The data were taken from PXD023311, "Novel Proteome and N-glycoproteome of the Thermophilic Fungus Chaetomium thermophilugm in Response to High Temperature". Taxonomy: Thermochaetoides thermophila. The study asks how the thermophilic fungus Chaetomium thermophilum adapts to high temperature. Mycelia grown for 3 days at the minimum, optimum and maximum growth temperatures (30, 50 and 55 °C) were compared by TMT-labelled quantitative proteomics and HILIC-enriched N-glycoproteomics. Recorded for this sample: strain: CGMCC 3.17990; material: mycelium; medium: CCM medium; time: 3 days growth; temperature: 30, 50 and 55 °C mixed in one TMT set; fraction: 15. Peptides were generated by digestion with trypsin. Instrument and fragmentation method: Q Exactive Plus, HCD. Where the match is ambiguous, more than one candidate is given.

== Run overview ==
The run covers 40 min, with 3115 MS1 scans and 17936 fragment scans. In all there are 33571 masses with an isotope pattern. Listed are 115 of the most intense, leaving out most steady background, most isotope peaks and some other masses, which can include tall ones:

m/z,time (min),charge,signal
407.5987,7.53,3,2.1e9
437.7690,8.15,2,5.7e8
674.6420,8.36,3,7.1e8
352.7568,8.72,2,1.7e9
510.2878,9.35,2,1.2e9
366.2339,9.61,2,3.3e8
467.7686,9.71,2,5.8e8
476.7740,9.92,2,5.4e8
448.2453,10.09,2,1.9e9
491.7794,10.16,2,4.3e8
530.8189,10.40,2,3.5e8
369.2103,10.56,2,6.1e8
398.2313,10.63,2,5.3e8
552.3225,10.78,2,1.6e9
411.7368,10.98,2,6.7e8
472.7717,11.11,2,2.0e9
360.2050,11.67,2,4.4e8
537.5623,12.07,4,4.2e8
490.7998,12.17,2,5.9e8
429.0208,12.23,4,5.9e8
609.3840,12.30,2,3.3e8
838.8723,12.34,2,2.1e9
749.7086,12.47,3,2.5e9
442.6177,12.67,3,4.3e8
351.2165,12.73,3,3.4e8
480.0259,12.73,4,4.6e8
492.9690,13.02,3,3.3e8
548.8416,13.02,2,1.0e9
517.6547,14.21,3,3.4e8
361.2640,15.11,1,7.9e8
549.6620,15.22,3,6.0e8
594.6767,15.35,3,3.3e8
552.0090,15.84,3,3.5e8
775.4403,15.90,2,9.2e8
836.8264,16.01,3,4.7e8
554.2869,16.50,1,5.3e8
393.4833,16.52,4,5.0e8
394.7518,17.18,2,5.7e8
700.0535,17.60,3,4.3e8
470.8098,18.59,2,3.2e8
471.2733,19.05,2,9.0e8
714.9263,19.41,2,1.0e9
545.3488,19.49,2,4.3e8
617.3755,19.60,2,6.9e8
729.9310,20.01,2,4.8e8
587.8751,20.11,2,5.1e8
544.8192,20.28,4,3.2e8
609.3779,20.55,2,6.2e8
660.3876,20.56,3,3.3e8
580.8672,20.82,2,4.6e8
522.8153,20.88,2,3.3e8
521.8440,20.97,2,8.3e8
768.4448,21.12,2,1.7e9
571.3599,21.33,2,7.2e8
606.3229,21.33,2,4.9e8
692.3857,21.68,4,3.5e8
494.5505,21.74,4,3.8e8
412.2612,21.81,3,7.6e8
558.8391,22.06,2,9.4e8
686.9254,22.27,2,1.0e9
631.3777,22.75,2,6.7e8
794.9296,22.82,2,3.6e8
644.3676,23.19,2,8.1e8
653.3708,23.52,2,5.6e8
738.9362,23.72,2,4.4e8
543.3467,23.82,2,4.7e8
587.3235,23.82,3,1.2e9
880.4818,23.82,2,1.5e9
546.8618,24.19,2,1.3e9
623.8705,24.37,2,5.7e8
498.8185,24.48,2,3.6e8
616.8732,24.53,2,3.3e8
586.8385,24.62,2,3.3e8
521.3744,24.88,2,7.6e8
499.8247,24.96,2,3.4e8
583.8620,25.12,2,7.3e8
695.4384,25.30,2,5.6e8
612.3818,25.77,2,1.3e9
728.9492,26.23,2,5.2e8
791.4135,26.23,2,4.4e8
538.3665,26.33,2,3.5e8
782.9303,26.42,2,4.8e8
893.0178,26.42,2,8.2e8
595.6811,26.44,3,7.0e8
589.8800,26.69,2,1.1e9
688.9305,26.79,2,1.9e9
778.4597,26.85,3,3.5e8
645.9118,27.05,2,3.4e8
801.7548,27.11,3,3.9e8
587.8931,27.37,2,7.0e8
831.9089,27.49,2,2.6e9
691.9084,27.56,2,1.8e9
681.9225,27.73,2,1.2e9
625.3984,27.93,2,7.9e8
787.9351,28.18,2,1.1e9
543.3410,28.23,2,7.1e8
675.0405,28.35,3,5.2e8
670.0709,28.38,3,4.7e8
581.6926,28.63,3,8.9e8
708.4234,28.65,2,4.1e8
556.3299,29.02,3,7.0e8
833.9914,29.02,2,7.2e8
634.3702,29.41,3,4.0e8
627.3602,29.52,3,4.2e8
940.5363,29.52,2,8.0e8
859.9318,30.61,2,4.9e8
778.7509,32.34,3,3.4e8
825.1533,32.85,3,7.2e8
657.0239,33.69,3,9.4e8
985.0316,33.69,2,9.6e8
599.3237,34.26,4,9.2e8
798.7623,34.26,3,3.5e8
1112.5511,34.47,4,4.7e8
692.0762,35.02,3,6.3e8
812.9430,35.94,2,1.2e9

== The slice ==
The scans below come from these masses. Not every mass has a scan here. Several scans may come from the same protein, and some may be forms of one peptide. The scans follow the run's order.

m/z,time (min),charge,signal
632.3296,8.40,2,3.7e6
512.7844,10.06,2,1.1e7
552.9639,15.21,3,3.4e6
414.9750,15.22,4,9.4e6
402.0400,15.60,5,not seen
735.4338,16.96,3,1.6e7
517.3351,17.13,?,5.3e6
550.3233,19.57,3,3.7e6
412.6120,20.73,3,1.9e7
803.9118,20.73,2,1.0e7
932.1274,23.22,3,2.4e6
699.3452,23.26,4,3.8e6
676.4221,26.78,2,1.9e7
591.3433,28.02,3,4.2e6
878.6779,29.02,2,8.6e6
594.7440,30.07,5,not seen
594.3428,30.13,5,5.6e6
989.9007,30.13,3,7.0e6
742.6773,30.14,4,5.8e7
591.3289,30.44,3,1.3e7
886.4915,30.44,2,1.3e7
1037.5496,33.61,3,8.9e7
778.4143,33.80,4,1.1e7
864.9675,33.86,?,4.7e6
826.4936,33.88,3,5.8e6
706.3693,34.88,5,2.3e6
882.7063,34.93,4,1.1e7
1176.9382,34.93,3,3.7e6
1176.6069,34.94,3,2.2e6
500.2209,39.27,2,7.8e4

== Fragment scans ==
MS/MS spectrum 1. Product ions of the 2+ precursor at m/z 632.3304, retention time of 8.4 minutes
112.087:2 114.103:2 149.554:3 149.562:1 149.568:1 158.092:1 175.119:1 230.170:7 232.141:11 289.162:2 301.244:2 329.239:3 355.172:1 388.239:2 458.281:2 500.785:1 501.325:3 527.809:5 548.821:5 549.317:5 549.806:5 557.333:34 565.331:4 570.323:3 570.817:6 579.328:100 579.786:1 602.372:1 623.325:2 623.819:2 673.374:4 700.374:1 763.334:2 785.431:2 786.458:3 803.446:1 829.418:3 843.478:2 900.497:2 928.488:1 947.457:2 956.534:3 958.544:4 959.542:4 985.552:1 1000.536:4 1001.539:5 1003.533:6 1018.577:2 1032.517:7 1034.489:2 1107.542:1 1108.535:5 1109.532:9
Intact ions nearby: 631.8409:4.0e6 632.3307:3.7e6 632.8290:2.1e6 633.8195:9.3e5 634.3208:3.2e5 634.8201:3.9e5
Best candidate: [TMT6plex]-SALTSNNN[Deamidated]GR (fair)
Assigned peaks: 232.141: y(2) | 230.170: whole tag | 1032.517: b(8) | 501.325: b(3) | 623.819: precursor-NH3++ | 388.239: b(2) | 623.325: precursor-H2O++ | 785.431: b(6)-H2O | 112.087: Imm-R-NH3 | 763.334: y(7) | 947.457: y(9) | 158.092: y(1)-NH3 | 602.372: b(4) | 175.119: y(1) | 803.446: b(6)

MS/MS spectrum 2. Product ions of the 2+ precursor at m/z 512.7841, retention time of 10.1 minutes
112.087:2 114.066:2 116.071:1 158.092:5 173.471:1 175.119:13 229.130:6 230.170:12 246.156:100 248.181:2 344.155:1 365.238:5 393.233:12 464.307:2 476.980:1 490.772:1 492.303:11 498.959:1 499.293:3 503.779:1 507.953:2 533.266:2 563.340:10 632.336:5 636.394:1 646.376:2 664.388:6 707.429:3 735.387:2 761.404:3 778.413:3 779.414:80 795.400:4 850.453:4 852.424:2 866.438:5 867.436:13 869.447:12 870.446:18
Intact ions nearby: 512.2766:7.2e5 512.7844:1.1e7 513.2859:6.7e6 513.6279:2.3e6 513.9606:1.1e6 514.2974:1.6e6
Best candidate: [TMT6plex]-YVATDAR (firm)
Assigned peaks: 246.156: y(2) | 779.414: b(5) | 175.119: y(1) | 230.170: whole tag | 393.233: b(1) | 492.303: b(2) | 563.340: b(3) | 229.130: y(2)-NH3 | 664.388: b(4) | 632.336: y(6) | 158.092: y(1)-NH3 | 365.238: a(1) | 850.453: b(6) | 761.404: b(5)-H2O | 464.307: a(2) | 533.266: y(5) | 112.087: Imm-R-NH3 | 646.376: b(4)-H2O | 344.155: y(3)-NH3 | 636.394: a(4) | 503.779: precursor-H2O++

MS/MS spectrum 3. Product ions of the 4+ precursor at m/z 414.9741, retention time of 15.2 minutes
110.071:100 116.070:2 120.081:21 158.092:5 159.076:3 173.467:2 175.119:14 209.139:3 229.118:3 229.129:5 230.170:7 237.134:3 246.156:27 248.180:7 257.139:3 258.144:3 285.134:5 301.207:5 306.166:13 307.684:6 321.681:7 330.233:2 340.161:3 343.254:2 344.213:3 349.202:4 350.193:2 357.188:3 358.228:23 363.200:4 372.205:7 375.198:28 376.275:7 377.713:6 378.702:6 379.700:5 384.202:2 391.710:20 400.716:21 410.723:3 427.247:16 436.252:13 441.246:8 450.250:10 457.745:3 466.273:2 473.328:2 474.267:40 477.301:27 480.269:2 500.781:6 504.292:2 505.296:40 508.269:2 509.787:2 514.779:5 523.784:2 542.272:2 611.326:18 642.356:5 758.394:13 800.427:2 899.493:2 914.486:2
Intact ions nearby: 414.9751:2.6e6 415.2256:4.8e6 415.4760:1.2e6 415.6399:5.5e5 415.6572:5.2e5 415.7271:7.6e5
Best candidate: [TMT6plex]-AGFHTGVFHVEAR (firm)
Assigned peaks: 110.071: Imm-H | 505.296: b(3) | 474.267: y(4) | 375.198: y(3) | 477.301: a(3) | 246.156: y(2) | 358.228: b(2) | 120.081: Imm-F | 400.716: b(6)++ | 391.710: b(6)-H2O++ | 611.326: y(5) | 175.119: y(1) | 306.166: y(5)++ | 758.394: y(6) | 450.250: b(7)++ | 441.246: b(7)-H2O++ | 372.205: b(5)++ | 230.170: whole tag | 321.681: b(4)++ | 158.092: y(1)-NH3 | 379.700: y(6)++ | 285.134: int(FH) | 229.129: y(2)-NH3 | 514.779: b(8)-H2O++ | 301.207: b(1) | 642.356: b(4) | 363.200: b(5)-H2O++ | 258.144: int(TGV) | 357.188: y(3)-H2O | 257.139: int(FH-CO) | 410.723: precursor-NH3++++ | 159.076: int(TG) | 237.134: int(HV) | 457.745: y(8)++ | 209.139: int(HV-CO) | 229.118: int(VE) | 914.486: y(8) | 523.784: b(8)++ | 508.269: y(9)++ | 384.202: int(VFH) | 899.493: b(7) | 330.233: a(2) | 800.427: b(6)

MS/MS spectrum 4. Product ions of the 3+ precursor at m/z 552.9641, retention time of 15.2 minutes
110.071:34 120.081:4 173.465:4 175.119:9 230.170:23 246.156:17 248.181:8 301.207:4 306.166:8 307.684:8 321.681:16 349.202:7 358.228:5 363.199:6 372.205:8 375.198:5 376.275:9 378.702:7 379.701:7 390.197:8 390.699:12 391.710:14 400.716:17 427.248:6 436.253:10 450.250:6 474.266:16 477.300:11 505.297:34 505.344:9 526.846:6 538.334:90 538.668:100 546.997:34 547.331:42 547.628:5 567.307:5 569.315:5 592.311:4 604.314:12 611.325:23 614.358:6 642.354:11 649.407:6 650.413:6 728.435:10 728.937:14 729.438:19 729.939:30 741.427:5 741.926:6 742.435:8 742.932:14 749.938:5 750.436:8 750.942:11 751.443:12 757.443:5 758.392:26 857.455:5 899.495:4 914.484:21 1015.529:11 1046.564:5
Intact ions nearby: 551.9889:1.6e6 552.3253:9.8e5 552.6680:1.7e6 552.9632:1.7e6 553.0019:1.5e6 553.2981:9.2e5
The same neutral mass as scan 3, in a different charge state and at about the same time. Recurring here: that scan's y(2), y(3), y(4), y(5), y(5)++, y(6), y(6)++ and y(8).
Best candidate: [TMT6plex]-AGFHTGVFHVEAR (firm)
Assigned peaks: 505.297: b(3) | 110.071: Imm-H | 758.392: y(6) | 611.325: y(5) | 230.170: whole tag | 914.484: y(8) | 246.156: y(2) | 400.716: b(6)++ | 321.681: b(4)++ | 474.266: y(4) | 391.710: b(6)-H2O++ | 642.354: b(4) | 1015.529: y(9) | 477.300: a(3) | 175.119: y(1) | 372.205: b(5)++ | 306.166: y(5)++ | 379.701: y(6)++ | 450.250: b(7)++ | 363.199: b(5)-H2O++ | 614.358: a(4) | 375.198: y(3) | 857.455: y(7) | 358.228: b(2) | 1046.564: b(8) | 592.311: b(9)++ | 301.207: b(1) | 120.081: Imm-F | 899.495: b(7)

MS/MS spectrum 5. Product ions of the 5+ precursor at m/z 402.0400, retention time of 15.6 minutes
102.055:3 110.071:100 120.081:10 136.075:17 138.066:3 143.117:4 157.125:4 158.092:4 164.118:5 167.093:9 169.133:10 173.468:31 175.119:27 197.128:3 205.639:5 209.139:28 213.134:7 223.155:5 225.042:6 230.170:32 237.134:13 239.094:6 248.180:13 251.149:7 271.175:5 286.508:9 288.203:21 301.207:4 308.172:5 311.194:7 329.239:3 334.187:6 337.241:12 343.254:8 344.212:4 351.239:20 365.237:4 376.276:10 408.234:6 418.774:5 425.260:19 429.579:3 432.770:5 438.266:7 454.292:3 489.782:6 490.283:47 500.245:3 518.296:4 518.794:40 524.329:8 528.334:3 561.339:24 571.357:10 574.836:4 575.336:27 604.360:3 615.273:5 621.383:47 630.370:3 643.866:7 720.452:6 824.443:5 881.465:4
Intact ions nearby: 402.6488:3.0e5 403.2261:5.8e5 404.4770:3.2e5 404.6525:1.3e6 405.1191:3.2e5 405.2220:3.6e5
Best candidate: [TMT6plex]-NK[TMT6plex]YDGIHVPVHIR (firm)
Assigned peaks: 110.071: Imm-H | 490.283: b(4)++ | 621.383: y(5) | 518.794: b(5)++ | 230.170: whole tag | 209.139: int(HV-CO) | 175.119: y(1) | 575.336: b(6)++ | 288.203: y(2) | 351.239: b(2)++ | 425.260: y(3) | 136.075: Imm-Y | 237.134: int(HV) | 169.133: int(VP-CO) | 286.508: y(7)+++ | 524.329: y(4) | 311.194: y(5)++ | 213.134: y(3)++ | 643.866: b(7)++ | 251.149: int(IH) | 720.452: y(6) | 408.234: y(3)-NH3 | 334.187: int(HVP) | 271.175: y(2)-NH3 | 223.155: int(IH-CO) | 432.770: b(3)++ | 308.172: int(GIH) | 344.212: b(1) | 158.092: y(1)-NH3 | 604.360: y(5)-NH3 | 197.128: int(VP) | 429.579: b(7)+++

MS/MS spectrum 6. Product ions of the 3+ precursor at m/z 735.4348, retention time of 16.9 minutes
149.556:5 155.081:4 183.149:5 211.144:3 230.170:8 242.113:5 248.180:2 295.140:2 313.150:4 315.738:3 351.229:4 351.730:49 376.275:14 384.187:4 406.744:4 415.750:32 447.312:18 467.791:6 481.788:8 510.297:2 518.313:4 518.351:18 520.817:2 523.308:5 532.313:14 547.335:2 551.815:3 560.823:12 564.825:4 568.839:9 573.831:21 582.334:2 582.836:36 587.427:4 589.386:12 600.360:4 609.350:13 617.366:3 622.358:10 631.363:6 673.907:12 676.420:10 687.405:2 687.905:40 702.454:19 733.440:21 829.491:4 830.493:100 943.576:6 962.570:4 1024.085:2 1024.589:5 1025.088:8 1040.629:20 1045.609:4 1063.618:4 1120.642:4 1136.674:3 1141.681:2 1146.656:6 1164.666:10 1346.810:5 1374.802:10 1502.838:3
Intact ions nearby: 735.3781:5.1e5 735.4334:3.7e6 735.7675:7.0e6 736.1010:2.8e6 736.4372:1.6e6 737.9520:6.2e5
Best candidate: [TMT6plex]-K[TMT6plex]DPYTTPLPGSAAAK[TMT6plex] (firm)
Assigned peaks: 830.493: y(7) | 351.730: b(2)++ | 687.905: b(8)++ | 582.836: b(6)++ | 415.750: y(7)++ | 573.831: b(6)-H2O++ | 733.440: y(6) | 1040.629: y(9) | 702.454: b(2) | 518.351: y(3) | 447.312: y(2) | 532.313: b(5)++ | 376.275: y(1) | 589.386: y(4) | 622.358: b(7)-H2O++ | 676.420: y(5) | 1374.802: b(8) | 1164.666: b(6) | 481.788: b(4)++ | 230.170: whole tag | 943.576: y(8) | 631.363: b(7)++ | 1146.656: b(6)-H2O | 523.308: b(5)-H2O++ | 183.149: int(PL-CO) | 1346.810: a(8) | 242.113: int(PGS) | 1063.618: b(5) | 313.150: int(PGSA) | 406.744: y(7)-H2O++ | 587.427: b(1) | 962.570: b(4) | 155.081: int(PG) | 1045.609: b(5)-H2O | 384.187: int(PGSAA) | 1136.674: a(6) | 211.144: int(PL) | 1502.838: y(13) | 520.817: y(9)++ | 1141.681: y(10)

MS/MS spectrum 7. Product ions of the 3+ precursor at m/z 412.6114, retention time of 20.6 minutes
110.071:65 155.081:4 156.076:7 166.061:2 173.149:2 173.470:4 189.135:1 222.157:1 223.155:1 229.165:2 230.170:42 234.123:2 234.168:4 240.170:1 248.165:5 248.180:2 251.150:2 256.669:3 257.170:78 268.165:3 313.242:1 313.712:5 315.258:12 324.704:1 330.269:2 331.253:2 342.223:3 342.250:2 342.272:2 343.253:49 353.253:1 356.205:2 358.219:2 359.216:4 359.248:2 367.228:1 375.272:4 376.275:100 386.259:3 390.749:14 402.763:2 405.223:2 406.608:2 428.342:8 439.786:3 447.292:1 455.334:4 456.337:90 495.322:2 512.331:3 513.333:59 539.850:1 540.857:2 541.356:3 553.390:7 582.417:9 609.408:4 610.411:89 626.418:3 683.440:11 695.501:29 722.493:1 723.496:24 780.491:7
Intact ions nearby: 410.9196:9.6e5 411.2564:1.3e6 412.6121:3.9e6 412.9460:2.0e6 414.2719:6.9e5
Best candidate: [TMT6plex]-LLPGLHK[TMT6plex] (firm)
Assigned peaks: 376.275: y(1) | 456.337: b(2) | 610.411: b(4) | 257.170: y(2)++ | 110.071: Imm-H | 513.333: y(2) | 343.253: b(1) | 230.170: whole tag | 695.501: a(5) | 723.496: b(5) | 390.749: y(5)++ | 315.258: a(1) | 683.440: y(4) | 582.417: a(4) | 428.342: a(2) | 780.491: y(5) | 553.390: b(3) | 313.712: y(3)++ | 155.081: int(PG) | 626.418: y(3) | 342.223: y(4)++ | 268.165: int(LPG) | 359.248: y(1)-NH3 | 495.322: y(2)-H2O | 251.150: int(LH) | 406.608: precursor-H2O+++ | 405.223: int(PGLH) | 223.155: int(LH-CO) | 447.292: y(6)++

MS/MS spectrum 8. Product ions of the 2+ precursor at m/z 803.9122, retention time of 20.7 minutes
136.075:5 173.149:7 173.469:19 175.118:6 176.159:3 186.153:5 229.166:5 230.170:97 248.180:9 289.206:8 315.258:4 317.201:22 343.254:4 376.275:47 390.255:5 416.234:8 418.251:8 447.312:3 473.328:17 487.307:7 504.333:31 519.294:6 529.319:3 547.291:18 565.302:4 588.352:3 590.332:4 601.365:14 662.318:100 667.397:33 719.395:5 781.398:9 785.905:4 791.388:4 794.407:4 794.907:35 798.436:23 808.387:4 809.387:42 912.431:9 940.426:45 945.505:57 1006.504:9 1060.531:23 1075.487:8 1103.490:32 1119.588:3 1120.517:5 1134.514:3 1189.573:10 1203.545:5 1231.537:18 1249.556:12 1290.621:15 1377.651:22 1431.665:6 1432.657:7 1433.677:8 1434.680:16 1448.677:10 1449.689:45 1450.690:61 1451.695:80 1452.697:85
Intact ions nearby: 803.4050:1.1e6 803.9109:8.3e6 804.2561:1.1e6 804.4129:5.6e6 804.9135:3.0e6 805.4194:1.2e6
Best candidate: [TMT6plex]-STEDFMYQK[TMT6plex] (firm)
Assigned peaks: 662.318: b(4) | 230.170: whole tag | 945.505: y(5) | 376.275: y(1) | 940.426: b(6) | 809.387: b(5) | 794.907: precursor-H2O++ | 667.397: y(3) | 1103.490: b(7) | 504.333: y(2) | 1060.531: y(6) | 798.436: y(4) | 317.201: b(1) | 1231.537: b(8) | 547.291: b(3) | 1290.621: y(8) | 1189.573: y(7) | 912.431: a(6) | 1075.487: a(7) | 418.251: b(2) | 289.206: a(1) | 487.307: y(2)-NH3 | 519.294: a(3) | 136.075: Imm-Y | 1203.545: a(8) | 390.255: a(2)

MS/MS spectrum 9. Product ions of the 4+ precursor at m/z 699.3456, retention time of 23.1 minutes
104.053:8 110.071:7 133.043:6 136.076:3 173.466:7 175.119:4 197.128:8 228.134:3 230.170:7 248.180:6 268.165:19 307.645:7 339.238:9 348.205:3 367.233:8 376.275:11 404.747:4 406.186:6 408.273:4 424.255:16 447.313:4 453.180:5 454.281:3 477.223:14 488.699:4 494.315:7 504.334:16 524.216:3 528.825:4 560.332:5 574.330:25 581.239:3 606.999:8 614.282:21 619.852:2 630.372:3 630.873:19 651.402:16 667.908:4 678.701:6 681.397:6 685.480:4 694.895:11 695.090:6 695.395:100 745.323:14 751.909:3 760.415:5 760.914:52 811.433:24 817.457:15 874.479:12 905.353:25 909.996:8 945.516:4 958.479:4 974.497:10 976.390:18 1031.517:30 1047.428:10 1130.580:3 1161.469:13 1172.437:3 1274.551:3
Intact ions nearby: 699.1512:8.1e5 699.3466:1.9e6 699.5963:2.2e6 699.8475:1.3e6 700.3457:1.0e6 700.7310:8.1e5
Best candidate: [TMT6plex]-K[TMT6plex]VETAC[Carbamidomethyl]LEMLNAAC[Carbamidomethyl]MHAAC[Carbamidomethyl]R (firm)
Assigned peaks: 695.395: b(8)++ | 760.914: b(9)++ | 905.353: y(7) | 574.330: b(6)++ | 614.282: y(5) | 630.873: b(7)++ | 976.390: y(8) | 817.457: b(10)++ | 477.223: y(4) | 745.323: y(6) | 1161.469: y(10) | 874.479: b(11)++ | 1047.428: y(9) | 104.053: Imm-M | 909.996: b(12)++ | 110.071: Imm-H | 307.645: y(5)++ | 230.170: whole tag | 494.315: b(5)++ | 406.186: y(3) | 133.043: Imm-C(cam) | 695.090: precursor-NH3++++ | 453.180: y(7)++ | 945.516: b(13)++ | 408.273: b(3)++ | 175.119: y(1) | 488.699: y(8)++ | 524.216: y(9)++ | 751.909: b(9)-H2O++ | 1274.551: y(11) | 228.134: int(LN) | 581.239: y(10)++

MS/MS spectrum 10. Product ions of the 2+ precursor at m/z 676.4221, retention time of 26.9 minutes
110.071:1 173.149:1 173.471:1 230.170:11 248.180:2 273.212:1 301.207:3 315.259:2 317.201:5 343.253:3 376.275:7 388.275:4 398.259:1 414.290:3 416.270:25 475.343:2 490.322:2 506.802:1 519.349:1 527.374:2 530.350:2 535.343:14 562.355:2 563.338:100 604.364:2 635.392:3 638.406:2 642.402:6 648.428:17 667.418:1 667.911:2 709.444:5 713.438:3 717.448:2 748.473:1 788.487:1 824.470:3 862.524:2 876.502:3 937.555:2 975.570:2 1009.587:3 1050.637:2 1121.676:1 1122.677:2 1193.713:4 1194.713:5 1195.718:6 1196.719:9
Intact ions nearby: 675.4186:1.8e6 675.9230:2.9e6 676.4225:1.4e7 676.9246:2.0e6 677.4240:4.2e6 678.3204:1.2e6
Best candidate: [TMT6plex]-LFNLASTK[TMT6plex] (good)
Assigned peaks: 230.170: whole tag | 376.275: y(1) | 343.253: b(1) | 1009.587: y(7) | 635.392: y(4) | 667.911: precursor-NH3++ | 604.364: b(3) | 490.322: b(2) | 717.448: b(4) | 862.524: y(6) | 315.259: a(1) | 788.487: b(5) | 748.473: y(5) | 667.418: precursor-H2O++
Likely also present: [TMT6plex]-ALLDAYVK[TMT6plex], 2+, precursor 675.92. Ions: 414.290: b(2) | 475.343: y(2) | 527.374: b(3) | 638.406: y(3) | 642.402: b(4) | 709.444: y(4) | 713.438: b(5) | 824.470: y(5) | 876.502: b(6) | 937.555: y(6) | 975.570: b(7) | 1050.637: y(7)

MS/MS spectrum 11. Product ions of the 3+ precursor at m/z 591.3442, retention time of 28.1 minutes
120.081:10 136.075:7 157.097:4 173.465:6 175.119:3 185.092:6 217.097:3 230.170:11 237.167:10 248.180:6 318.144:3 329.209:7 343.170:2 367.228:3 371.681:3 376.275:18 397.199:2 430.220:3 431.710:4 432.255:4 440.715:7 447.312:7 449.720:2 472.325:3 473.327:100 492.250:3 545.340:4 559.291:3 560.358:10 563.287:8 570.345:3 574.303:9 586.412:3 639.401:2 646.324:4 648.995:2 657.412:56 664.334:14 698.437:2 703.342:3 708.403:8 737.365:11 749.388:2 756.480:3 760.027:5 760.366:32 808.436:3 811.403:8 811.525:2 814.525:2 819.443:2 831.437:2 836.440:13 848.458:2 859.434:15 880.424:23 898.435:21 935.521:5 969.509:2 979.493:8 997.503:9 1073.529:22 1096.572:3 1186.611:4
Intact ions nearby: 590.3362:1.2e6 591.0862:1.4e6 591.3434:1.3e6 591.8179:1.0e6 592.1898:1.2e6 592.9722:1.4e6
Best candidate: [TMT6plex]-DVDGSGVVDLIPK[TMT6plex] (firm)
Assigned peaks: 473.327: y(2) | 760.366: b(6) | 1073.529: b(9) | 376.275: y(1) | 859.434: b(7) | 230.170: whole tag | 237.167: y(2)++ | 1186.611: b(10) | 586.412: y(3) | 559.291: b(3) | 703.342: b(5) | 570.345: y(9)-NH3++ | 831.437: a(7) | 814.525: y(5)

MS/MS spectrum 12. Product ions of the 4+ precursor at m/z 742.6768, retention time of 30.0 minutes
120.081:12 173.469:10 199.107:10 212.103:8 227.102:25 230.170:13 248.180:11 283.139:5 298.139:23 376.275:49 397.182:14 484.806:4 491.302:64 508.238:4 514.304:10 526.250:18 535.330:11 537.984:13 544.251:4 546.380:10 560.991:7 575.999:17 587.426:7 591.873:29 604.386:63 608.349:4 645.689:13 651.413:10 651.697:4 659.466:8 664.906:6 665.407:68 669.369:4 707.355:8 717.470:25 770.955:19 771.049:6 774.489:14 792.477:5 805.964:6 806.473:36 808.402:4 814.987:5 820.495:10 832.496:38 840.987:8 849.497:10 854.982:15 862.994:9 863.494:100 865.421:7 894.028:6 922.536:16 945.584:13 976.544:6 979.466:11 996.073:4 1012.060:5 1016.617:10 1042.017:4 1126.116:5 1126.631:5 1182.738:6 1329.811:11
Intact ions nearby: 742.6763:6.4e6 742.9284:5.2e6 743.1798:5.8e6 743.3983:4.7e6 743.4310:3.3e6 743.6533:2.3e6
Best candidate: [TMT6plex]-K[TMT6plex]PFHTLFPNANPEALDLLDK[TMT6plex] (firm)
Assigned peaks: 863.494: b(11)++ | 665.407: b(7)++ | 491.302: y(2) | 604.386: y(3) | 376.275: y(1) | 832.496: y(5) | 806.473: b(10)++ | 591.873: b(6)++ | 227.102: int(PE) | 717.470: y(4) | 298.139: int(PEA) | 770.955: b(9)++ | 526.250: int(PEALD) | 575.999: b(11)+++ | 854.982: b(11)-NH3++ | 397.182: int(PNAN) | 537.984: b(10)+++ | 945.584: y(6) | 230.170: whole tag | 120.081: Imm-F | 1329.811: b(7) | 535.330: b(5)++ | 1016.617: y(7) | 514.304: b(9)+++ | 199.107: int(PE-CO) | 212.103: int(PN) | 587.426: b(1) | 976.544: b(13)++ | 1182.738: b(6) | 1126.116: b(16)++ | 1012.060: b(14)++ | 283.139: int(PNA) | 608.349: b(12)+++ | 484.806: b(4)++

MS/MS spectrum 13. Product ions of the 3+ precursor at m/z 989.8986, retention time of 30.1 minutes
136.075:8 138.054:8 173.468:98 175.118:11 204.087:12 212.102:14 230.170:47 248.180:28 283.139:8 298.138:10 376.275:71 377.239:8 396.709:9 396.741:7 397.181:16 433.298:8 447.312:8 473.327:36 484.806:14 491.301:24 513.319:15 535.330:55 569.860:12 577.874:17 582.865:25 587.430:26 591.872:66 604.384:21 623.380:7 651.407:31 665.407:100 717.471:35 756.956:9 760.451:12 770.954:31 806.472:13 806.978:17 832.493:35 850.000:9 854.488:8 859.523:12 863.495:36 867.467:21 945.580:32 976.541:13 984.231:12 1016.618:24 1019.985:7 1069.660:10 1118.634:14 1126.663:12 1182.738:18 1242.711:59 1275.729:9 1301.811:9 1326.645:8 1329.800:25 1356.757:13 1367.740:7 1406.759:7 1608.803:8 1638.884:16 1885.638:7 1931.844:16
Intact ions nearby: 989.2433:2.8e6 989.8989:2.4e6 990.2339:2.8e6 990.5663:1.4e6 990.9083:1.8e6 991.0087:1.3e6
The same neutral mass as scan 12, at another charge and at about the same time. Recurring here: that scan's b(13)++, y(1), y(2), y(3), y(4), y(5), y(6) and y(7).
Best candidate: [TMT6plex]-K[TMT6plex]PFHTLFPNANPEALDLLDK[TMT6plex] (firm)
Assigned peaks: 665.407: b(7)++ | 376.275: y(1) | 591.872: b(6)++ | 1242.711: y(9) | 535.330: b(5)++ | 230.170: whole tag | 863.495: b(11)++ | 832.493: y(5) | 717.471: y(4) | 945.580: y(6) | 770.954: b(9)++ | 587.430: b(1) | 1329.800: b(7) | 582.865: b(6)-H2O++ | 1016.618: y(7) | 491.301: y(2) | 604.384: y(3) | 1182.738: b(6) | 806.978: b(10)++ 13C | 1638.884: y(13) | 397.181: int(PNAN) | 212.102: int(PN) | 484.806: b(4)++ | 976.541: b(13)++ | 1356.757: y(10) | 806.472: b(10)++ | 984.231: precursor-NH3+++ | 1069.660: b(5) | 298.138: int(PEA) | 1301.811: a(7) | 854.488: b(11)-H2O++ | 283.139: int(PNA)

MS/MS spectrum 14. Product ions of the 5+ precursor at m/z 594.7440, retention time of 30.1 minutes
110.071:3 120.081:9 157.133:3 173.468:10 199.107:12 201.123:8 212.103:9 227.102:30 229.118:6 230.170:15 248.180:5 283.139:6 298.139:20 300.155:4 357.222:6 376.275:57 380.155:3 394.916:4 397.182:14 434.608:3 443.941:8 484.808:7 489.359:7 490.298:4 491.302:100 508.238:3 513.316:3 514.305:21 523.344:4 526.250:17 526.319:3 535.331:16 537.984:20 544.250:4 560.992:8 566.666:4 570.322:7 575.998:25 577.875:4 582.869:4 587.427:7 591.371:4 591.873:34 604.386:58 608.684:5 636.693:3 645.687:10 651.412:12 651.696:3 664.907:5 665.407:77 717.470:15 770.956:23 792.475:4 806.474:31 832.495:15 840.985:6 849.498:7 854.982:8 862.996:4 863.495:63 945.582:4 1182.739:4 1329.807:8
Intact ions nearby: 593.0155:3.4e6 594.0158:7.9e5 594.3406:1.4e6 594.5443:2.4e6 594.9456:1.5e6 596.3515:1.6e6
Best candidate: [TMT6plex]-K[TMT6plex]PFHTLFPNANPEALDLLDK[TMT6plex] picked at isotope +2 (firm)
Assigned peaks: 491.302: y(2) | 665.407: b(7)++ | 863.495: b(11)++ | 604.386: y(3) | 376.275: y(1) | 591.873: b(6)++ | 806.474: b(10)++ | 227.102: int(PE) | 575.998: b(11)+++ | 770.956: b(9)++ | 514.305: b(9)+++ | 298.139: int(PEA) | 537.984: b(10)+++ | 526.250: int(PEALD) | 535.331: b(5)++ | 230.170: whole tag | 717.470: y(4) | 832.495: y(5) | 397.182: int(PNAN) | 199.107: int(PE-CO) | 212.103: int(PN) | 120.081: Imm-F | 854.982: b(11)-NH3++ | 443.941: b(7)+++ | 201.123: int(LD-CO) | 1329.807: b(7) | 484.808: b(4)++ | 587.427: b(1) | 229.118: int(LD) | 283.139: int(PNA) | 357.222: b(5)+++ | 582.869: b(6)-H2O++ | 1182.739: b(6) | 300.155: int(ALD) | 394.916: b(6)+++ | 945.582: y(6) | 110.071: Imm-H

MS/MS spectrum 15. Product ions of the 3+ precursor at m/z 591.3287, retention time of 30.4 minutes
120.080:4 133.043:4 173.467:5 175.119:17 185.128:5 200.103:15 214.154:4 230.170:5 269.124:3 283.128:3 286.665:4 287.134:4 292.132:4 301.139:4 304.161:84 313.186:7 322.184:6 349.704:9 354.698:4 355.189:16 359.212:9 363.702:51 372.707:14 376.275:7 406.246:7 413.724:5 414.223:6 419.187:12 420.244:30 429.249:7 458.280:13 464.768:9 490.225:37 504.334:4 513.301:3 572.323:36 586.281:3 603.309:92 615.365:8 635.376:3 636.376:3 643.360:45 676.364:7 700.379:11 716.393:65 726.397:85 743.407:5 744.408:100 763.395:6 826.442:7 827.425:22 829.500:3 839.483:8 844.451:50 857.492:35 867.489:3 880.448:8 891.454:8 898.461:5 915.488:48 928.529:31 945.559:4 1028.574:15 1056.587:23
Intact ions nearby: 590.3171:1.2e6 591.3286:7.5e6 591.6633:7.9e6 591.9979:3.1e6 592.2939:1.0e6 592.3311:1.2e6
Best candidate: [TMT6plex]-EVNATLAQILADER (firm)
Assigned peaks: 744.408: b(5) | 603.309: y(5) | 726.397: b(5)-H2O | 304.161: y(2) | 716.393: y(6) | 844.451: y(7) | 915.488: y(8) | 643.360: b(4) | 490.225: y(4) | 572.323: b(3) | 857.492: b(6) | 928.529: b(7) | 1056.587: b(8) | 827.425: y(7)-NH3 | 175.119: y(1) | 1028.574: y(9) | 200.103: int(AQ) | 458.280: b(2) | 419.187: y(3) | 359.212: b(1) | 839.483: b(6)-H2O | 615.365: a(4) | 313.186: int(LAQ) | 826.442: y(7)-H2O | 230.170: whole tag | 898.461: y(8)-NH3 | 413.724: y(7)-H2O++ | 185.128: int(LA) | 287.134: y(2)-NH3 | 829.500: a(6) | 586.281: y(5)-NH3

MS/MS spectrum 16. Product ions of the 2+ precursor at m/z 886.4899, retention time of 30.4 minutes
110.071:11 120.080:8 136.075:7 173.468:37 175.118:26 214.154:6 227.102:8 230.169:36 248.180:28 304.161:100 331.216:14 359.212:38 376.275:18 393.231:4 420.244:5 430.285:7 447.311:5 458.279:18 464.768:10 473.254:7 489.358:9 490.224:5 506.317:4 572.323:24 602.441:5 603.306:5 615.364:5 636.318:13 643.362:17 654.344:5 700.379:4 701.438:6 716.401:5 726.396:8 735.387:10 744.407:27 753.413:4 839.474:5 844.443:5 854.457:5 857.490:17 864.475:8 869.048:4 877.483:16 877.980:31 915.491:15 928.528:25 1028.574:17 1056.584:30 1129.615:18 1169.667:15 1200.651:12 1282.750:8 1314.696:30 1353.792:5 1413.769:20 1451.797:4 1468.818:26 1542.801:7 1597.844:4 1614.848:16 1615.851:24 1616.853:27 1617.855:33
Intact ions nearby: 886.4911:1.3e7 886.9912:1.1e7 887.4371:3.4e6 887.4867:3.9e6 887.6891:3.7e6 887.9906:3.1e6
Same neutral mass as scan 15, in a different charge state and at about the same time. Shared peaks include scan 15's b(8), y(1), y(2), y(4), y(5), y(7), y(8) and y(9).
Best candidate: [TMT6plex]-EVNATLAQILADER (firm)
Assigned peaks: 304.161: y(2) | 359.212: b(1) | 230.169: whole tag | 877.980: precursor-NH3++ | 1314.696: y(12) | 1056.584: b(8) | 744.407: b(5) | 1468.818: b(12) | 175.118: y(1) | 928.528: b(7) | 572.323: b(3) | 1413.769: y(13) | 1129.615: y(10) | 458.279: b(2) | 857.490: b(6) | 1028.574: y(9) | 643.362: b(4) | 877.483: precursor-H2O++ | 1169.667: b(9) | 915.491: y(8) | 331.216: a(1) | 1200.651: y(11) | 726.396: b(5)-H2O | 1282.750: b(10) | 430.285: a(2) | 615.364: a(4) | 839.474: b(6)-H2O | 844.443: y(7) | 1353.792: b(11) | 490.224: y(4) | 603.306: y(5) | 1597.844: b(13) | 1451.797: b(12)-NH3

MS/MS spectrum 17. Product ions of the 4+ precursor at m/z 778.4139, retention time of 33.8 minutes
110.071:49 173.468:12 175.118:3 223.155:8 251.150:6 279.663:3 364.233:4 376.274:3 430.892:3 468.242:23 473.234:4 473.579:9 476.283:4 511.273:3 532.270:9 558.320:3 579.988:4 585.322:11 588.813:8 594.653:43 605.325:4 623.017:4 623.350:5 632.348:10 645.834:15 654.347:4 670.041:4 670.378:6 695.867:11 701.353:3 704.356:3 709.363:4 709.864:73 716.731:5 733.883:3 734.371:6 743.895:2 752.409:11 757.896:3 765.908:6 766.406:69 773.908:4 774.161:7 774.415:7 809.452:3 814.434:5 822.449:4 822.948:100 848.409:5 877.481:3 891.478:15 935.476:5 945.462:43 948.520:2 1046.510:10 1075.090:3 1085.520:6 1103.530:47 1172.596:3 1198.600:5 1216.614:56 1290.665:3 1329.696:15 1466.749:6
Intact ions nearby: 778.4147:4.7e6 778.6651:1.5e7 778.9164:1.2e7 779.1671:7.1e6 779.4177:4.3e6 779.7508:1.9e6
Best candidate: [TMT6plex]-GRDYVDQLNQILHILGTPNEETLSR (firm)
Assigned peaks: 822.948: b(12)++ | 709.864: b(10)++ | 766.406: b(11)++ | 1216.614: y(11) | 110.071: Imm-H | 1103.530: y(10) | 945.462: y(8) | 594.653: b(13)+++ | 468.242: b(6)++ | 645.834: b(9)++ | 1329.696: y(12) | 891.478: b(13)++ | 632.348: b(14)+++ | 1046.510: y(9) | 532.270: b(7)++ | 223.155: int(LH-CO) | 588.813: b(8)++ | 774.415: precursor-NH3++++ 13C | 774.161: precursor-NH3++++ | 251.150: int(LH) | 734.371: y(6) | 670.378: b(15)+++ 13C | 1466.749: y(13) | 1085.520: y(10)-H2O | 814.434: b(12)-NH3++ | 848.409: y(7) | 935.476: b(6) | 1198.600: y(11)-H2O | 605.325: y(5) | 473.234: y(8)++ | 773.908: precursor-H2O++++ | 476.283: y(4) | 670.041: b(15)+++ | 364.233: int(ILH) | 757.896: b(11)-NH3++ | 1290.665: b(9) | 279.663: b(3)++ | 733.883: y(13)++ | 175.118: y(1) | 701.353: b(10)-NH3++ | 558.320: b(3) | 704.356: b(4)-NH3 | 1075.090: b(17)-NH3++

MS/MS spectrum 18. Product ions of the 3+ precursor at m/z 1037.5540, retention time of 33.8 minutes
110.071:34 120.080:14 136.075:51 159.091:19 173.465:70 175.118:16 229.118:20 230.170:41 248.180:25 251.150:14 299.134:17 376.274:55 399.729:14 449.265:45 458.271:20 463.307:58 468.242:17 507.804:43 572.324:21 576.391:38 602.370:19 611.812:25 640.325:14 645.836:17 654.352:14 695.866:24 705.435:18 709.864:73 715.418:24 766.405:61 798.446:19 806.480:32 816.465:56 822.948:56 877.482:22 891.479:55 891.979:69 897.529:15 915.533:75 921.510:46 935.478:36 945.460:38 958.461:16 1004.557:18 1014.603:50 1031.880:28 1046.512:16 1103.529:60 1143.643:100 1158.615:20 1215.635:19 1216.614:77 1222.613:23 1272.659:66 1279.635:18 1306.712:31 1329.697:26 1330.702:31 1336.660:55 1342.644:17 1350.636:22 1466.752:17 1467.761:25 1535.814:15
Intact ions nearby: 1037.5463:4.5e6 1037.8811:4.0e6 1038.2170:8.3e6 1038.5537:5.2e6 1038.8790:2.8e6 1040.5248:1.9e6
Same neutral mass as scan 17, in a different charge state and at about the same time. Recurring here: that scan's b(13)++, y(1), y(8), y(9), y(10), y(11), y(12) and y(13).
Best candidate: [TMT6plex]-GRDYVDQLNQILHILGTPNEETLSR (good)
Assigned peaks: 1216.614: y(11) | 709.864: b(10)++ | 891.979: b(13)++ 13C | 1272.659: b(9)-H2O | 766.405: b(11)++ | 1103.529: y(10) | 822.948: b(12)++ | 891.479: b(13)++ | 136.075: Imm-Y | 230.170: whole tag | 945.460: y(8) | 935.478: b(6) | 110.071: Imm-H | 1330.702: y(12) 13C | 1031.880: precursor-NH3+++ | 1329.697: y(12) | 1467.761: y(13) 13C | 1158.615: b(8)-H2O | 458.271: y(4)-H2O | 1004.557: b(15)++ | 468.242: b(6)++ | 1466.752: y(13) | 645.836: b(9)++ | 175.118: y(1) | 1046.512: y(9)

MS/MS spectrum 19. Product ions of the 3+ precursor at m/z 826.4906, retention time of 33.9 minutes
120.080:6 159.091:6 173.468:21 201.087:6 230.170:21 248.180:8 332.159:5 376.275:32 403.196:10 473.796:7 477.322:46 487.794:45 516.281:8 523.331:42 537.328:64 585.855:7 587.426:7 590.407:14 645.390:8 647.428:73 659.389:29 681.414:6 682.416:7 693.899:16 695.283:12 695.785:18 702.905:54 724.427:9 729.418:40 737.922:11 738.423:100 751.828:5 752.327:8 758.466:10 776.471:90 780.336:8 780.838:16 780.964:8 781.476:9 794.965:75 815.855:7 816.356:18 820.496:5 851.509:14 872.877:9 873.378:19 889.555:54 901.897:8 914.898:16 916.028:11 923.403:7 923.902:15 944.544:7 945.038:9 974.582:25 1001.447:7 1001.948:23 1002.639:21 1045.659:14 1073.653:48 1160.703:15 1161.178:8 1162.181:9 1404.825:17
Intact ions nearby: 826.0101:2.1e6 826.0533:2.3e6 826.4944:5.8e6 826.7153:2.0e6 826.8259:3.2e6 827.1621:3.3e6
Best candidate: [TMT6plex]-K[TMT6plex]WSNVPFSALIEGITK[TMT6plex] (good)
Assigned peaks: 738.423: b(9)++ | 776.471: y(5) | 794.965: b(10)++ | 647.428: y(4) | 537.328: b(5)++ | 702.905: b(8)++ | 889.555: y(6) | 1073.653: b(5) | 477.322: y(2) | 487.794: b(4)++ | 729.418: b(9)-H2O++ | 376.275: y(1) | 659.389: b(7)++ | 974.582: b(4) | 1002.639: y(7) | 230.170: whole tag | 693.899: b(8)-H2O++ | 1160.703: y(9) | 1045.659: a(5) | 851.509: b(11)++ | 590.407: y(3) | 916.028: b(12)++ | 403.196: int(PFSA) | 758.466: y(5)-H2O | 945.038: b(13)++ 13C | 516.281: int(PFSAL) | 645.390: y(10)-H2O++ | 585.855: b(6)++ | 944.544: b(13)++ | 587.426: b(1) | 159.091: Imm-W | 120.080: Imm-F | 820.496: precursor-H2O+++ | 332.159: int(PFS)

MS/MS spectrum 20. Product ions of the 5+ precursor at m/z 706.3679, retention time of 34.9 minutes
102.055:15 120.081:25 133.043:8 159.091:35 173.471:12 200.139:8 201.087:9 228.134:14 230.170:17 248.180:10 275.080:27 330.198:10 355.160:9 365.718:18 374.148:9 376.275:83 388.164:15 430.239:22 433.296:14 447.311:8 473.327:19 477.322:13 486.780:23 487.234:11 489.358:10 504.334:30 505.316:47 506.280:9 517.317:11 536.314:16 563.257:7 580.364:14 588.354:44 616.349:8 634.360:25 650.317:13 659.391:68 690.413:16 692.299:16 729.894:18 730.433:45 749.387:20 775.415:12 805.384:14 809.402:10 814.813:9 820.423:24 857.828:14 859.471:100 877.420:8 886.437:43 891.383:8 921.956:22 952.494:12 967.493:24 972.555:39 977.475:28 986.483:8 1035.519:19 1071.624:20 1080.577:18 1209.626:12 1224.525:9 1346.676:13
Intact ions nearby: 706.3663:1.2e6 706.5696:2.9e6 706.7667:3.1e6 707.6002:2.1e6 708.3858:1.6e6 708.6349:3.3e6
Best candidate: [TMT6plex]-VSTAAAELVC[Carbamidomethyl]NIVQAPEQAHELFADEEK[TMT6plex] (firm)
Assigned peaks: 859.471: b(7) | 376.275: y(1) | 659.391: b(5) | 505.316: y(2) | 730.433: b(6) | 588.354: b(4) | 886.437: y(13)++ | 972.555: b(8) | 977.475: y(15)-NH3++ | 275.080: int(C[Carbamidomethyl]N) | 120.081: Imm-F | 634.360: y(3) | 967.493: y(6) | 820.423: y(5) | 921.956: y(14)++ | 749.387: y(4) | 1071.624: b(9) | 1035.519: y(16)++ | 1080.577: y(7) | 230.170: whole tag | 692.299: int(PEQAHE) | 388.164: int(C[Carbamidomethyl]NI) | 102.055: Imm-E | 228.134: int(NI) | 1346.676: y(9) | 1209.626: y(8) | 517.317: b(3) | 487.234: int(LVC[Carbamidomethyl]N) | 374.148: int(VC[Carbamidomethyl]N) | 355.160: int(PEQ) | 201.087: int(AE) | 200.139: int(NI-CO) | 616.349: y(3)-H2O | 133.043: Imm-C(cam) | 563.257: int(PEQAH)

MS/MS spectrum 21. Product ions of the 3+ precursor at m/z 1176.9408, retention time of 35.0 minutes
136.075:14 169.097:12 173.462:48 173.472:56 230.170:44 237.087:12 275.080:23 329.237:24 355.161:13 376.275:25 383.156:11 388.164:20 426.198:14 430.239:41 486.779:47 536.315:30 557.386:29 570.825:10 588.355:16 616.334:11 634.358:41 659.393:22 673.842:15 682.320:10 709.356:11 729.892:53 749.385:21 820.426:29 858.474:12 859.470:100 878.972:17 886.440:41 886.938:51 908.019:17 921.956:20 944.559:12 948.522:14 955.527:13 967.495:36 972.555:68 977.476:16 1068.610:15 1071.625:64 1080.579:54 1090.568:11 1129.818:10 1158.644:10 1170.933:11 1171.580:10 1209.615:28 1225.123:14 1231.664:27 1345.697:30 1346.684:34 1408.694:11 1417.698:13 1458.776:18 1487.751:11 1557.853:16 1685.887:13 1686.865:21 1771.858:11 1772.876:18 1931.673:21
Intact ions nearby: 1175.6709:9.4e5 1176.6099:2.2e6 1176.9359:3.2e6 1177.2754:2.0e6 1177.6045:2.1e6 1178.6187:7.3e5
Best candidate: [TMT6plex]-VSTAAAELVC[Carbamidomethyl]NIVQAPEQAHELFADEEK[TMT6plex] picked at isotope +1 (firm)
Assigned peaks: 859.470: b(7) | 972.555: b(8) | 1071.625: b(9) | 1080.579: y(7) | 886.938: y(13)++ 13C | 230.170: whole tag | 886.440: y(13)++ | 634.358: y(3) | 967.495: y(6) | 1346.684: y(9) | 1345.697: b(11) | 820.426: y(5) | 1209.615: y(8) | 1231.664: b(10) | 376.275: y(1) | 329.237: b(1) | 275.080: int(C[Carbamidomethyl]N) | 659.393: b(5) | 749.385: y(4) | 921.956: y(14)++ | 388.164: int(C[Carbamidomethyl]NI) | 1458.776: b(12) | 588.355: b(4) | 977.476: y(15)-NH3++ | 1557.853: b(13) | 673.842: y(9)++ | 426.198: int(QAPE) | 355.161: int(PEQ) | 1417.698: y(10) | 1685.887: b(14) | 169.097: int(AP) | 944.559: a(8) | 1771.858: y(13) | 709.356: y(10)++ | 1170.933: precursor-NH3+++

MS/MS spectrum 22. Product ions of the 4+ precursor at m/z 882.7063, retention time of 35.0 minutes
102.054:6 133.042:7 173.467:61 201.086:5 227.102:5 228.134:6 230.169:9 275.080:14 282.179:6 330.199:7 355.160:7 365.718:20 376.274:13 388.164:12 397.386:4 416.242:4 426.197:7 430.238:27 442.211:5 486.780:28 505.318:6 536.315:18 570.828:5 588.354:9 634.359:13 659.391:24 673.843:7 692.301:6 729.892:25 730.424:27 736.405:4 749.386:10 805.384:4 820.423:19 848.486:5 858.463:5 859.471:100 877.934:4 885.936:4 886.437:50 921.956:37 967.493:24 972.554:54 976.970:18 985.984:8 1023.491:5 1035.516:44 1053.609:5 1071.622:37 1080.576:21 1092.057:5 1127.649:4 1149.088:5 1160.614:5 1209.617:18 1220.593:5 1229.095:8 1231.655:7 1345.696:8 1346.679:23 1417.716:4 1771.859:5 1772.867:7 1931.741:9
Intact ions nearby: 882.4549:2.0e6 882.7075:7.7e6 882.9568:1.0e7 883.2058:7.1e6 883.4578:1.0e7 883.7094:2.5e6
Same neutral mass as scan 20, at another charge and at about the same time. Recurring here: scan 20's y(5), y(6), y(7), y(8), y(9), y(13)++, y(14)++ and y(16)++.
Best candidate: [TMT6plex]-VSTAAAELVC[Carbamidomethyl]NIVQAPEQAHELFADEEK[TMT6plex] (firm)
Assigned peaks: 859.471: b(7) | 972.554: b(8) | 886.437: y(13)++ | 1035.516: y(16)++ | 921.956: y(14)++ | 1071.622: b(9) | 730.424: b(6) | 967.493: y(6) | 659.391: b(5) | 1346.679: y(9) | 1080.576: y(7) | 820.423: y(5) | 976.970: y(15)-H2O++ | 1209.617: y(8) | 275.080: int(C[Carbamidomethyl]N) | 376.274: y(1) | 634.359: y(3) | 388.164: int(C[Carbamidomethyl]NI) | 749.386: y(4) | 588.354: b(4) | 230.169: whole tag | 1345.696: b(11) | 1229.095: y(19)++ | 985.984: y(15)++ | 426.197: int(QAPE) | 133.042: Imm-C(cam) | 355.160: int(PEQ) | 1772.867: y(13) 13C | 1231.655: b(10) | 673.843: y(9)++ | 692.301: int(PEQAHE) | 228.134: int(NI) | 102.054: Imm-E | 505.318: y(2) | 227.102: int(PE) | 201.086: int(AE) | 1149.088: y(18)++ | 1053.609: b(9)-H2O | 1771.859: y(13) | 1220.593: y(19)-NH3++ | 1092.057: y(17)++ | 1417.716: y(10)

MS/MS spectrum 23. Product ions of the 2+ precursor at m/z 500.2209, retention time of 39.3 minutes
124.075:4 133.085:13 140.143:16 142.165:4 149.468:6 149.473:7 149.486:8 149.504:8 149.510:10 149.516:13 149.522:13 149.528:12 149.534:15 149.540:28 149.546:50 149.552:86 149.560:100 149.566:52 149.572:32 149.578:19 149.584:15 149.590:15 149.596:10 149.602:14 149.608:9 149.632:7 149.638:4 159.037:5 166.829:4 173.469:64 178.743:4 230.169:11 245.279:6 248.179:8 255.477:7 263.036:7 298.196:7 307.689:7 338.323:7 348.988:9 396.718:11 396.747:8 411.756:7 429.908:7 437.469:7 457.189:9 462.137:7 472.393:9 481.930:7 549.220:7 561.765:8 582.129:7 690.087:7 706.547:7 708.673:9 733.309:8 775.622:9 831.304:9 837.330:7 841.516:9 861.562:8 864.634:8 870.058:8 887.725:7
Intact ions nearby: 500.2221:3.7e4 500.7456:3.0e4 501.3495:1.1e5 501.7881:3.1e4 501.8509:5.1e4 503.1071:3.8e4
Best candidate: unidentified

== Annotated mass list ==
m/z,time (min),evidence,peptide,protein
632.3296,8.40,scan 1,[TMT6plex]-SALTSNNN[Deamidated]GR (uncertain),"ATP-grasp domain-containing protein (G0SEL7), if the peptide is right"
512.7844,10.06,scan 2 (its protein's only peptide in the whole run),[TMT6plex]-YVATDAR,SH3 domain-containing protein (G0RZY1) (rests on one peptide)
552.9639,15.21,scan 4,[TMT6plex]-AGFHTGVFHVEAR,ATP-grasp domain-containing protein (G0SEL7)
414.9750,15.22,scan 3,[TMT6plex]-AGFHTGVFHVEAR,ATP-grasp domain-containing protein (G0SEL7)
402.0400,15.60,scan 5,[TMT6plex]-NK[TMT6plex]YDGIHVPVHIR,cprA
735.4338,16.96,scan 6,[TMT6plex]-K[TMT6plex]DPYTTPLPGSAAAK[TMT6plex],cprA
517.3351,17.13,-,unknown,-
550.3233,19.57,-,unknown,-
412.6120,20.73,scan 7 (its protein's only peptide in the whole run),[TMT6plex]-LLPGLHK[TMT6plex],Uncharacterized protein (G0S7M3) (rests on one peptide)
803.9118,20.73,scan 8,[TMT6plex]-STEDFMYQK[TMT6plex],cprA
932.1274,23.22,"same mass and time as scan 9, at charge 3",[TMT6plex]-K[TMT6plex]VETAC[Carbamidomethyl]LEMLNAAC[Carbamidomethyl]MHAAC[Carbamidomethyl]R,UNC-45/Cro1/She4 central domain-containing protein (G0RXV7)
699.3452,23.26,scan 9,[TMT6plex]-K[TMT6plex]VETAC[Carbamidomethyl]LEMLNAAC[Carbamidomethyl]MHAAC[Carbamidomethyl]R,UNC-45/Cro1/She4 central domain-containing protein (G0RXV7)
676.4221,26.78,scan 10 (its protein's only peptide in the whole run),[TMT6plex]-LFNLASTK[TMT6plex],Cutinase (G0SEJ8) (rests on one peptide)
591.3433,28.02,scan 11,[TMT6plex]-DVDGSGVVDLIPK[TMT6plex],ATP-grasp domain-containing protein (G0SEL7)
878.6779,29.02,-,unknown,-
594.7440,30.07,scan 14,[TMT6plex]-K[TMT6plex]PFHTLFPNANPEALDLLDK[TMT6plex] picked at isotope +2,Mitogen-activated protein kinase (G0SEI6)
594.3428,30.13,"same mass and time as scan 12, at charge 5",[TMT6plex]-K[TMT6plex]PFHTLFPNANPEALDLLDK[TMT6plex],Mitogen-activated protein kinase (G0SEI6)
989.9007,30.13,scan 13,[TMT6plex]-K[TMT6plex]PFHTLFPNANPEALDLLDK[TMT6plex],Mitogen-activated protein kinase (G0SEI6)
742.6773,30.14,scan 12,[TMT6plex]-K[TMT6plex]PFHTLFPNANPEALDLLDK[TMT6plex],Mitogen-activated protein kinase (G0SEI6)
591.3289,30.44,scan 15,[TMT6plex]-EVNATLAQILADER,cprA
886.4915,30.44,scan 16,[TMT6plex]-EVNATLAQILADER,cprA
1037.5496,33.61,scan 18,[TMT6plex]-GRDYVDQLNQILHILGTPNEETLSR,Mitogen-activated protein kinase (G0SEI6)
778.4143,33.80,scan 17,[TMT6plex]-GRDYVDQLNQILHILGTPNEETLSR,Mitogen-activated protein kinase (G0SEI6)
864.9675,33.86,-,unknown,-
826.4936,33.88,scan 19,[TMT6plex]-K[TMT6plex]WSNVPFSALIEGITK[TMT6plex],cprA
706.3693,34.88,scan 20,[TMT6plex]-VSTAAAELVC[Carbamidomethyl]NIVQAPEQAHELFADEEK[TMT6plex],UNC-45/Cro1/She4 central domain-containing protein (G0RXV7)
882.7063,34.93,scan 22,[TMT6plex]-VSTAAAELVC[Carbamidomethyl]NIVQAPEQAHELFADEEK[TMT6plex],UNC-45/Cro1/She4 central domain-containing protein (G0RXV7)
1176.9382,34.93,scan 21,[TMT6plex]-VSTAAAELVC[Carbamidomethyl]NIVQAPEQAHELFADEEK[TMT6plex] picked at isotope +1,UNC-45/Cro1/She4 central domain-containing protein (G0RXV7)
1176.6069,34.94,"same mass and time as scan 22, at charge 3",[TMT6plex]-VSTAAAELVC[Carbamidomethyl]NIVQAPEQAHELFADEEK[TMT6plex],UNC-45/Cro1/She4 central domain-containing protein (G0RXV7)
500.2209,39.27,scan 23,unknown,-

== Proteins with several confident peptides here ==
- Scans 3, 4 and 11: 2 peptides of ATP-grasp domain-containing protein (CTHT_0064190, G0SEL7, Chaetomium thermophilum). These scans cover residues 518-530 and 540-552 of its 752 residues. Scan 1 may belong here too.
- Scans 5, 6, 8, 15, 16 and 19: 5 peptides of NADPH--cytochrome P450 reductase (cprA, G0S5R5, Chaetomium thermophilum). These scans cover residues 147-161, 544-559, 631-643, 698-706 and 768-781 of its 806 residues.
- Scans 9, 20, 21 and 22: 2 peptides of UNC-45/Cro1/She4 central domain-containing protein (CTHT_0004450, G0RXV7, Chaetomium thermophilum). These scans cover residues 166-185 and 553-580 of its 709 residues.
- Scans 12, 13, 14, 17 and 18: 2 peptides of Mitogen-activated protein kinase (CTHT_0063880, G0SEI6, Chaetomium thermophilum). These scans cover residues 231-255 and 274-293 of its 411 residues.